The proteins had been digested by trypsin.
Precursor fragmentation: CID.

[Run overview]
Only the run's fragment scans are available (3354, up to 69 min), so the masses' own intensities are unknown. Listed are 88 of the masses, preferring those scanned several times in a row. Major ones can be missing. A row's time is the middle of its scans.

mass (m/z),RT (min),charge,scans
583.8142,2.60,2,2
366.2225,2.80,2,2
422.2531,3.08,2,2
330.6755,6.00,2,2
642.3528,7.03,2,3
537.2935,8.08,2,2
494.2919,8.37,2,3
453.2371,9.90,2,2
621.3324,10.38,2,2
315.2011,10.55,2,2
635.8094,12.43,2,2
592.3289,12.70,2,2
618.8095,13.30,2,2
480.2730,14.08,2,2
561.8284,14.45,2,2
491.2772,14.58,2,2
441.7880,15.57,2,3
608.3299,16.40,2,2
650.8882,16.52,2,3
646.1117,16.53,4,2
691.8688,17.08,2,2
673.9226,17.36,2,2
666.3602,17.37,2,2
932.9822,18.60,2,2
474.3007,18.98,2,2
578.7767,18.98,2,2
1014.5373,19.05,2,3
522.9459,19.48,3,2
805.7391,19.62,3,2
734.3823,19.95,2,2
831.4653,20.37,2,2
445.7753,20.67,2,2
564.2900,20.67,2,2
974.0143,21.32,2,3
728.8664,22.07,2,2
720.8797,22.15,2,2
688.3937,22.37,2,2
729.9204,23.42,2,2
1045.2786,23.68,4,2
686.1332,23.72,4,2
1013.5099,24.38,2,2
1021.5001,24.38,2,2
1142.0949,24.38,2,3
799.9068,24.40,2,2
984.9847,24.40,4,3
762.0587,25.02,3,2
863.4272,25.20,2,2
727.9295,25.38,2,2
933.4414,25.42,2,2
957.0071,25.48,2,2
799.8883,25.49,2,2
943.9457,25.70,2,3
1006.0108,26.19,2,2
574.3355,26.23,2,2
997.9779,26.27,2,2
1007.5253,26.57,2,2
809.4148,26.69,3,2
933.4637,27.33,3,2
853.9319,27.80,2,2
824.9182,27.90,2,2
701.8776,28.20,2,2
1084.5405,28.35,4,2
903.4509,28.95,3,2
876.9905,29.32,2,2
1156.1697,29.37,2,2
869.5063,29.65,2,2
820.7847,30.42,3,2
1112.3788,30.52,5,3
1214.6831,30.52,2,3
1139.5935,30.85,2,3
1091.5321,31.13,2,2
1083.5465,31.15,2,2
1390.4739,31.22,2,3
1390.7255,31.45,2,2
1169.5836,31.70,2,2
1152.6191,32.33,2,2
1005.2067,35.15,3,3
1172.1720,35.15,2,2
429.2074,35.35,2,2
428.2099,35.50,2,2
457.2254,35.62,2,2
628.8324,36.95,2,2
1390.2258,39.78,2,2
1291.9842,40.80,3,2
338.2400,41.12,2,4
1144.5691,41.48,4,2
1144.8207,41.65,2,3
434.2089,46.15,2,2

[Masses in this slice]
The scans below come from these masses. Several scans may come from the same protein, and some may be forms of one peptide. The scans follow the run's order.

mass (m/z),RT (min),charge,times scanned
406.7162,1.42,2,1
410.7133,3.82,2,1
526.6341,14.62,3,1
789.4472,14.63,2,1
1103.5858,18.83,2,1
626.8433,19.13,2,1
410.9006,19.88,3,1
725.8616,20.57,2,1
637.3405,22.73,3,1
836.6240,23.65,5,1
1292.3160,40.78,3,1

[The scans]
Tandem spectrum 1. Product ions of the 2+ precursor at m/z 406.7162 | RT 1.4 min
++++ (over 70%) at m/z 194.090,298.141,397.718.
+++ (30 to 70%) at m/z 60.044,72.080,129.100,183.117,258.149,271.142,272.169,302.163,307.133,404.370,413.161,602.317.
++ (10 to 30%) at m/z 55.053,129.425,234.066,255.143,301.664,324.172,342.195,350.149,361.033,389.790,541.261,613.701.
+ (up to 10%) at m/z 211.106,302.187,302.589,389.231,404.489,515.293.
Peak identities: 60.04 (S immonium), 72.08 (V immonium), 211.11 (b2), 255.14 (y2-NH3), 258.15 (y4++), 272.17 (y2), 298.14 (b3), 301.66 (y5++), 342.20 (y6-H2O++), 397.72 (prec-H2O++), 413.16 (b4), 515.29 (y4), 541.26 (b5), 602.32 (y5)
Peptide: [-17.0265]-QVSDKPR
Match confidence: 0.85

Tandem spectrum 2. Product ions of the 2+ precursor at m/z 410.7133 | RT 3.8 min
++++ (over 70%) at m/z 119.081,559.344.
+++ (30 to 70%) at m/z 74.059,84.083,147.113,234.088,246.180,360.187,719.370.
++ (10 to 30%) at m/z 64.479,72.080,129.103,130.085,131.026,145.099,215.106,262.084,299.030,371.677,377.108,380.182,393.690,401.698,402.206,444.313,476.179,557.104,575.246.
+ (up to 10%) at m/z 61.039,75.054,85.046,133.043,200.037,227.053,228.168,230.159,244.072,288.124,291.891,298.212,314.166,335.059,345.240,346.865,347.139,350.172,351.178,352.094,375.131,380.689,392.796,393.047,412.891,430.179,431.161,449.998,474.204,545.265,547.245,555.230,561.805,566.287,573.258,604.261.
Peak identities: 72.08 (V immonium), 74.06 (a1), 130.09 (y1-NH3), 133.04 (C(cam) immonium), 147.11 (y1), 228.17 (y2-H2O), 234.09 (a2), 244.07 (b2-H2O), 246.18 (y2), 262.08 (b2), 298.21 (int(VVV)), 351.18 (y6-H2O++), 360.19 (y6++), 375.13 (int(C[+57.0215]DV)), 377.11 (b3), 402.21 (prec-NH3++), 444.31 (y4), 476.18 (b4), 559.34 (y5), 575.25 (b5), 719.37 (y6)
Peptide: TC[+57.0215]DVVVK
Match confidence: 0.99

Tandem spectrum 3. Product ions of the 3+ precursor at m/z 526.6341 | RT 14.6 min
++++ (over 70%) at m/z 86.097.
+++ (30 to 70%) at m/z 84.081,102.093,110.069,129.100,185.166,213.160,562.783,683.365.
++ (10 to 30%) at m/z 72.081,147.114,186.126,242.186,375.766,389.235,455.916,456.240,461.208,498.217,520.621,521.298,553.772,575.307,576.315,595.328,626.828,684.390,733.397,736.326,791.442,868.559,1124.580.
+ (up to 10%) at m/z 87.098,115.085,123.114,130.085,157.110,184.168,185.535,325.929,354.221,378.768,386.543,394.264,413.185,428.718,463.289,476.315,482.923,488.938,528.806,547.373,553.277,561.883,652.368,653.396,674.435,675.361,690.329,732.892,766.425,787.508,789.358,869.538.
Peak identities: 72.08 (V immonium), 84.08 (K-NH3 immonium), 86.10 (L/I immonium), 110.07 (H immonium), 130.09 (y1-NH3), 147.11 (y1), 185.17 (a2), 213.16 (b2), 242.19 (int(LK)), 389.24 (y3), 394.26 (b7++), 455.92 (y12+++), 488.94 (y13+++), 520.62 (prec-H2O+++), 528.81 (b10-H2O++), 553.77 (y10-H2O++), 562.78 (y10++), 575.31 (y5), 595.33 (b11++), 626.83 (y11++), 683.37 (y12++), 690.33 (y6), 732.89 (y13++), 787.51 (b7), 1124.58 (y10)
Peptide: IVLKPVHTDADIEK
Match confidence: 0.99

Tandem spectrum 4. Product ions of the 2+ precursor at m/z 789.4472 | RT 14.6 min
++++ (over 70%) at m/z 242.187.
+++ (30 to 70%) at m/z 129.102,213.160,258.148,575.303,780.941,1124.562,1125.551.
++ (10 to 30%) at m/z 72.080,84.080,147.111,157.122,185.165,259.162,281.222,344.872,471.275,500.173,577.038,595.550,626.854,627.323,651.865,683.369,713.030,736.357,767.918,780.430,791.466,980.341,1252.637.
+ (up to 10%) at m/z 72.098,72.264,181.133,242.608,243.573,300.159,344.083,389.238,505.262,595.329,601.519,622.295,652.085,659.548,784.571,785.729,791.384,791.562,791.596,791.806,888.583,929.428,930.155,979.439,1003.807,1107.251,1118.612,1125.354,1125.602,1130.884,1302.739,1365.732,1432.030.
The same neutral mass as scan 3, in a different charge state and at about the same time. Recurring here: scan 3's b2, b11++, y1, y3, y5, y10 and y12++.
Peak identities: 72.08 (V immonium), 84.08 (K-NH3 immonium), 129.10 (y1-H2O), 147.11 (y1), 185.17 (a2), 213.16 (b2), 258.15 (y2-H2O), 389.24 (y3), 575.30 (y5), 595.33 (b11++), 651.87 (b12++), 683.37 (y12++), 780.43 (prec-H2O++), 780.94 (prec-NH3++), 791.38 (y7), 888.58 (b8), 1124.56 (y10), 1252.64 (y11), 1302.74 (b12), 1365.73 (y12)
Peptide: IVLKPVHTDADIEK
Match confidence: 0.99

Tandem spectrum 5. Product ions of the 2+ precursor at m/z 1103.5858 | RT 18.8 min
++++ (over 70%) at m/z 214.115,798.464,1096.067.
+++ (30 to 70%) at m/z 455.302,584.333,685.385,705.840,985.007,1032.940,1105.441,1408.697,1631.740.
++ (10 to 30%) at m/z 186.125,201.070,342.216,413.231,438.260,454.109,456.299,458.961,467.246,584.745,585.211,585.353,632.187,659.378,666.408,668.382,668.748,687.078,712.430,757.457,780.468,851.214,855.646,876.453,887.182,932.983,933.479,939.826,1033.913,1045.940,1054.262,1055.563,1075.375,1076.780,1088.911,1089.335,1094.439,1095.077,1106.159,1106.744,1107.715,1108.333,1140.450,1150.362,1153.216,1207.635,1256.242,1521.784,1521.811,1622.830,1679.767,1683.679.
Peak identities: 186.13 (a2), 214.12 (b2), 342.22 (b3), 455.30 (b4), 584.33 (b5), 685.39 (b6), 757.46 (y7), 780.47 (b7-H2O), 798.46 (b7), 876.45 (y15++), 932.98 (y16++), 933.48 (y16++ iso1), 1055.56 (b9), 1095.08 (prec-NH3++), 1408.70 (y12), 1521.78 (y13), 1622.83 (y14)
Peptide: NVKIETLPC[+57.0215]HQEVELAAVR
Match confidence: 0.90

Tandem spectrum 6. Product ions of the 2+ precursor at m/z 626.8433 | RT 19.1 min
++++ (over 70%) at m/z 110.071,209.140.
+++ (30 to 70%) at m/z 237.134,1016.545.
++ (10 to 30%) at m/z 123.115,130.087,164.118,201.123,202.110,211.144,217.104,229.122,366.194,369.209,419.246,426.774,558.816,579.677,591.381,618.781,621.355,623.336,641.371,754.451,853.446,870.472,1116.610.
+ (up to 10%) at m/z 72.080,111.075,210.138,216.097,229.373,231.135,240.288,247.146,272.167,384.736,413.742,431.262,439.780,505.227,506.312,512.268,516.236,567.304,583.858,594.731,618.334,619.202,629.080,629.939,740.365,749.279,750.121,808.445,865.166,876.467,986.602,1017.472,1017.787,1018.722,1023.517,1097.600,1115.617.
Peak identities: 72.08 (V immonium), 110.07 (H immonium), 111.08 (H immonium iso1), 209.14 (a2), 237.13 (b2), 272.17 (y2), 366.19 (b3-H2O), 369.21 (y6-NH3++), 618.33 (prec-NH3++), 641.37 (y5), 740.37 (b6), 754.45 (y6), 853.45 (b7), 1016.55 (y8), 1097.60 (y9-H2O), 1115.62 (y9)
Peptide: HVFDLQLQPR
Match confidence: 0.99

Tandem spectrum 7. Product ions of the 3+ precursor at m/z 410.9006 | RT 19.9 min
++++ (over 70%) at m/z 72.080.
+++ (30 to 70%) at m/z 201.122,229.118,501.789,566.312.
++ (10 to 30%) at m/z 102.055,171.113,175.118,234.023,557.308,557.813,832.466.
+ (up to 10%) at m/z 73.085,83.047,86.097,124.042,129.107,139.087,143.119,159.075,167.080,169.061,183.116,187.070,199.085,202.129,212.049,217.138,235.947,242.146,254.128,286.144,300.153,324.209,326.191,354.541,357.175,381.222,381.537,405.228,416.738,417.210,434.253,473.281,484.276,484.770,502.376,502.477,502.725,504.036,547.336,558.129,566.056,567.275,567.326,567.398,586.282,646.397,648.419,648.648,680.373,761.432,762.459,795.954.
Peak identities: 72.08 (V immonium), 73.09 (V immonium iso1), 86.10 (L/I immonium), 102.06 (E immonium), 143.12 (int(GL-CO)), 159.08 (int(EG-CO)), 169.06 (int(EG-H2O)), 171.11 (int(GL)), 175.12 (y1), 187.07 (int(EG)), 201.12 (a2), 229.12 (b2), 300.15 (int(EGL)), 357.18 (int(GLAD)), 381.22 (y6++), 405.23 (prec-NH3+++), 416.74 (y7++), 434.25 (y3), 473.28 (y8++), 501.79 (y9++), 547.34 (y4), 557.31 (y10-H2O++), 557.81 (y10-H2O++ iso1), 566.31 (y10++), 567.28 (b6-H2O), 761.43 (y6), 832.47 (y7)
Peptide: VEGLADVIMKR
Match confidence: 0.99

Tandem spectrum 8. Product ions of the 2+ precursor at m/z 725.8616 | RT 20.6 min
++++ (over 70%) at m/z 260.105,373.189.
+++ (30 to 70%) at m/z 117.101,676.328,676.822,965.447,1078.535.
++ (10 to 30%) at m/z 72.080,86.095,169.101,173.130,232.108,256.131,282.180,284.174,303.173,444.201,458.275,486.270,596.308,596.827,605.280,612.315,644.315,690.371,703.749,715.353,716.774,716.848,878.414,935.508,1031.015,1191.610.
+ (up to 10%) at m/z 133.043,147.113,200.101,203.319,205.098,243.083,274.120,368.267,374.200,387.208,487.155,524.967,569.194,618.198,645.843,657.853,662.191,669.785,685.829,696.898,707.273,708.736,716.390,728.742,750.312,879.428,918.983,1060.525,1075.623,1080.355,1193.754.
Peak identities: 72.08 (V immonium), 86.10 (L/I immonium), 133.04 (C(cam) immonium), 147.11 (y1), 232.11 (a2), 260.11 (b2), 274.12 (int(C[+57.0215]L)), 284.17 (y2), 373.19 (b3), 444.20 (y3), 458.28 (a4), 486.27 (b4), 596.31 (y10++), 644.32 (y5), 676.33 (y11++), 715.35 (y6), 716.85 (prec-H2O++), 878.41 (y7), 965.45 (y8), 1060.53 (y9-H2O), 1078.54 (y9), 1191.61 (y10)
Peptide: VC[+57.0215]LLSYASLC[+57.0215]HK
Match confidence: 0.99

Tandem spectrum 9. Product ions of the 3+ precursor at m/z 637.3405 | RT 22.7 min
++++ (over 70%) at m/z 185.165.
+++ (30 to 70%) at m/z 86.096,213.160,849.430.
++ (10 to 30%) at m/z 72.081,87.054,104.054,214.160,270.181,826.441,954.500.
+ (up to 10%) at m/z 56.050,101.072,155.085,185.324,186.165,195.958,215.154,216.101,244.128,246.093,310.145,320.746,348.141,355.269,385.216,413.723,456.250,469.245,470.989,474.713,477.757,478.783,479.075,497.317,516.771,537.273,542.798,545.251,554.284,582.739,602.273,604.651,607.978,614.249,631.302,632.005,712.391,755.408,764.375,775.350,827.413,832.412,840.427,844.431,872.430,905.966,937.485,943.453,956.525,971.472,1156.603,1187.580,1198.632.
Peak identities: 72.08 (V immonium), 86.10 (L/I immonium), 87.05 (N immonium), 101.07 (Q immonium), 104.05 (M immonium), 185.17 (a2), 213.16 (b2), 214.16 (b2 iso1), 246.09 (int(NM)), 270.18 (b3), 385.22 (y3), 413.72 (y8++), 456.25 (y4), 469.25 (y9-NH3++), 477.76 (y9++), 497.32 (b5), 712.39 (b7), 755.41 (y7), 764.38 (y14++), 826.44 (y8), 840.43 (y16-H2O++), 849.43 (y16++), 905.97 (y17++), 937.49 (y9-NH3), 954.50 (y9), 956.53 (b9), 1198.63 (y11)
Peptide: VIGINTNMIQAGLEAHTK
Match confidence: 0.99

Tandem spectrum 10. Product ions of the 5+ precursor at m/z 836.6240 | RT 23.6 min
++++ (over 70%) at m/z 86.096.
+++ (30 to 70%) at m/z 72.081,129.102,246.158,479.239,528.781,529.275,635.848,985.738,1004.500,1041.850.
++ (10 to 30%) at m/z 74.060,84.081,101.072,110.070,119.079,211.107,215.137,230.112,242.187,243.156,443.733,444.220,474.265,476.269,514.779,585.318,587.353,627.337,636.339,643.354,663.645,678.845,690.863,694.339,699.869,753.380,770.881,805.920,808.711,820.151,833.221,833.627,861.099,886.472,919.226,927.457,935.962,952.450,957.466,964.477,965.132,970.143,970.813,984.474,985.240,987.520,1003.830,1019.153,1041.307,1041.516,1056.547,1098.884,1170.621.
Peak identities: 72.08 (V immonium), 74.06 (T immonium), 84.08 (K-NH3 immonium), 86.10 (L/I immonium), 101.07 (Q immonium), 110.07 (H immonium), 215.14 (int(IT)), 230.11 (int(TQ)), 242.19 (b2), 246.16 (y2), 443.73 (b7++), 474.27 (y4), 479.24 (b8++), 528.78 (b9++), 585.32 (b10++), 587.35 (y5), 627.34 (b11-NH3++), 635.85 (b11++), 643.35 (b5), 690.86 (b12-H2O++), 699.87 (b12++), 805.92 (y15++), 886.47 (y9), 927.46 (y25+++), 957.47 (b8), 970.14 (y26+++), 987.52 (y10), 1003.83 (y27+++), 1041.52 (y28+++), 1041.85 (y28+++ iso1), 1056.55 (b9)
Peptide: IKYTHNEAVITQAEVEEVHQFTPFHEITGGNAIVEAR isolated at M+1
Match confidence: 0.85

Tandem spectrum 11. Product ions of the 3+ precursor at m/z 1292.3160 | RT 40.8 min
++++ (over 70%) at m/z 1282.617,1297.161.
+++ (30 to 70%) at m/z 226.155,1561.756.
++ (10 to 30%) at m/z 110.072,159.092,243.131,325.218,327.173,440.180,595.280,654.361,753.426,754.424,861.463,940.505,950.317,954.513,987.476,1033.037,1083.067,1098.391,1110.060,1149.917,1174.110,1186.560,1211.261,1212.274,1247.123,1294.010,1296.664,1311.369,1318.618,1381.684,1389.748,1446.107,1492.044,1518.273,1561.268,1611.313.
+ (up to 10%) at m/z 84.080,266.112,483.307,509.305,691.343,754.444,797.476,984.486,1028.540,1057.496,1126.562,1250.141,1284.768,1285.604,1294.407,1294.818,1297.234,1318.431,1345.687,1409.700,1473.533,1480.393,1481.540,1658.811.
Peak identities: 84.08 (K-NH3 immonium), 159.09 (W immonium), 243.13 (b2), 440.18 (int(FYE)), 509.31 (int(PKVPS)), 595.28 (y5), 654.36 (b5), 691.34 (y13++), 753.43 (b6), 861.46 (b15++), 954.51 (b16++), 984.49 (y17++), 1057.50 (y9), 1174.11 (b19++), 1282.62 (y12), 1297.16 (b21++), 1345.69 (b22++), 1381.68 (y13), 1409.70 (b24++), 1561.76 (y27++), 1611.31 (y28++)
Peptide: LEWPKVPSN[+0.9840]VRSVVEWFYEFVPGAAFMLGFSER
Match confidence: 0.65

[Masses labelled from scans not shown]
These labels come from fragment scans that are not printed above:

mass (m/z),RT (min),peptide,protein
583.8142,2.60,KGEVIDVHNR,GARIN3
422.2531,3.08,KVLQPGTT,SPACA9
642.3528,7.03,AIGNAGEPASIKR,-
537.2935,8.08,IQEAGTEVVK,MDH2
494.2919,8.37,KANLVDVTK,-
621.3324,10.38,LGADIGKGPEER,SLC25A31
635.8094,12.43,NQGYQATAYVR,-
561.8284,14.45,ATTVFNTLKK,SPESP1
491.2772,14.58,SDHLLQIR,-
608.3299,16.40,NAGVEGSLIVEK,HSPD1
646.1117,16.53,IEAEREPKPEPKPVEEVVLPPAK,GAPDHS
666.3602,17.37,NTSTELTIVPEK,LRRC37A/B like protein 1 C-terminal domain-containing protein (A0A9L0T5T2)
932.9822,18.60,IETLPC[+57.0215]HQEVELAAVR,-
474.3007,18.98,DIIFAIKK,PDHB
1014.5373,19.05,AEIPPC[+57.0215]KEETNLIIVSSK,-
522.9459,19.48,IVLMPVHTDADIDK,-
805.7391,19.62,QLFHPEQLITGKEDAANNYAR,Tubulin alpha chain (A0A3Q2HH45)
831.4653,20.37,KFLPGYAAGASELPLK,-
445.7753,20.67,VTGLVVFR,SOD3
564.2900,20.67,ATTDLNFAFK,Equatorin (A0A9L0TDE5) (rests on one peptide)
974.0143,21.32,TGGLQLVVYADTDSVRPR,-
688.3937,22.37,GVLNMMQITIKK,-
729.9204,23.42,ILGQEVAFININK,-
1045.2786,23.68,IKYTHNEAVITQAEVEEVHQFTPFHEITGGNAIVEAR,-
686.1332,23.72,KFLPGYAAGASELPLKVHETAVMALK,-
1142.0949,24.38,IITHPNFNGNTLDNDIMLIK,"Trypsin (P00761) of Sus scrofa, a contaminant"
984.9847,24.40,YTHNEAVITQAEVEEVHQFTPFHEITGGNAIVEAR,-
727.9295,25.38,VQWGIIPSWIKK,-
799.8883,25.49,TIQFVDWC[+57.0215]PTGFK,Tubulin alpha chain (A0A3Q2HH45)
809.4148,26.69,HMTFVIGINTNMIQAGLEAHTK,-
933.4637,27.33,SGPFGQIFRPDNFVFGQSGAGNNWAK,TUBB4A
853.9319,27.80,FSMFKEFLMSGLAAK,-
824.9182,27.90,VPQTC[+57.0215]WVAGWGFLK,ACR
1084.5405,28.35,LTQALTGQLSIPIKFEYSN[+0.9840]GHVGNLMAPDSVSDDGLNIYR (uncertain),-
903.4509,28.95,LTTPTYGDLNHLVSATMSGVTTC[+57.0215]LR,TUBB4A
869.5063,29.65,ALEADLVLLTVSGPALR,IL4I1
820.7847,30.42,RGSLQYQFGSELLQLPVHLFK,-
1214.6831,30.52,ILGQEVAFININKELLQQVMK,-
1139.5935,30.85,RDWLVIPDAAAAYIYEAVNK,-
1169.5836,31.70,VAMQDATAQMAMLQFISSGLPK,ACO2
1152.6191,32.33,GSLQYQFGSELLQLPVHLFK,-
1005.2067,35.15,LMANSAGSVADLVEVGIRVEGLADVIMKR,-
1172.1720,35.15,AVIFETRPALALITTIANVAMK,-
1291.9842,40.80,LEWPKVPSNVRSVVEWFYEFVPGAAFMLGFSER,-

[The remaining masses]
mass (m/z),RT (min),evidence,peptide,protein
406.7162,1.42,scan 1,[-17.0265]-QVSDKPR,-
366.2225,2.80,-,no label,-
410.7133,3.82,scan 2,TC[+57.0215]DVVVK,-
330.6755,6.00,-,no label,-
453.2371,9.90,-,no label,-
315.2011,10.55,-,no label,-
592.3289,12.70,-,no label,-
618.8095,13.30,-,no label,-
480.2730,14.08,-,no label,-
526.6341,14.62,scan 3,IVLKPVHTDADIEK,-
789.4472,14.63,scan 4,IVLKPVHTDADIEK,-
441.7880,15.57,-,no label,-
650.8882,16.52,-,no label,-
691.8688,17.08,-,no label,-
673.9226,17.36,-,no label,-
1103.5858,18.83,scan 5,NVKIETLPC[+57.0215]HQEVELAAVR,-
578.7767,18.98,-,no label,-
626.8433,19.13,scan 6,HVFDLQLQPR,-
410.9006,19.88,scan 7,VEGLADVIMKR,-
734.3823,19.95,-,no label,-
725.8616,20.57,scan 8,VC[+57.0215]LLSYASLC[+57.0215]HK,-
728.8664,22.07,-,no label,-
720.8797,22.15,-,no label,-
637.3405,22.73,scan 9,VIGINTNMIQAGLEAHTK,-
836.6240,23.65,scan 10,IKYTHNEAVITQAEVEEVHQFTPFHEITGGNAIVEAR isolated at M+1,-
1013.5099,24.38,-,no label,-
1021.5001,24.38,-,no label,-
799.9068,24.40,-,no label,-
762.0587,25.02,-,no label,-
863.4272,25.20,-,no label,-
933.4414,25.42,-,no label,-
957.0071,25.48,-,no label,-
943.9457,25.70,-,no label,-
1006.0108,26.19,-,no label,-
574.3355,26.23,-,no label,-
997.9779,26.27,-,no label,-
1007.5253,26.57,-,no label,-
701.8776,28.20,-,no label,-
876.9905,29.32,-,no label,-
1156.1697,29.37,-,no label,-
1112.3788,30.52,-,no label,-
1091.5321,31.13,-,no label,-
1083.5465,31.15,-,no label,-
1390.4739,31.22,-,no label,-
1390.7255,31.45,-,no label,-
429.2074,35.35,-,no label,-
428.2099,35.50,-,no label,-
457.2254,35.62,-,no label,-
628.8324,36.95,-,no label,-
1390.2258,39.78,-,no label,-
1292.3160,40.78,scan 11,LEWPKVPSN[+0.9840]VRSVVEWFYEFVPGAAFMLGFSER (uncertain),-
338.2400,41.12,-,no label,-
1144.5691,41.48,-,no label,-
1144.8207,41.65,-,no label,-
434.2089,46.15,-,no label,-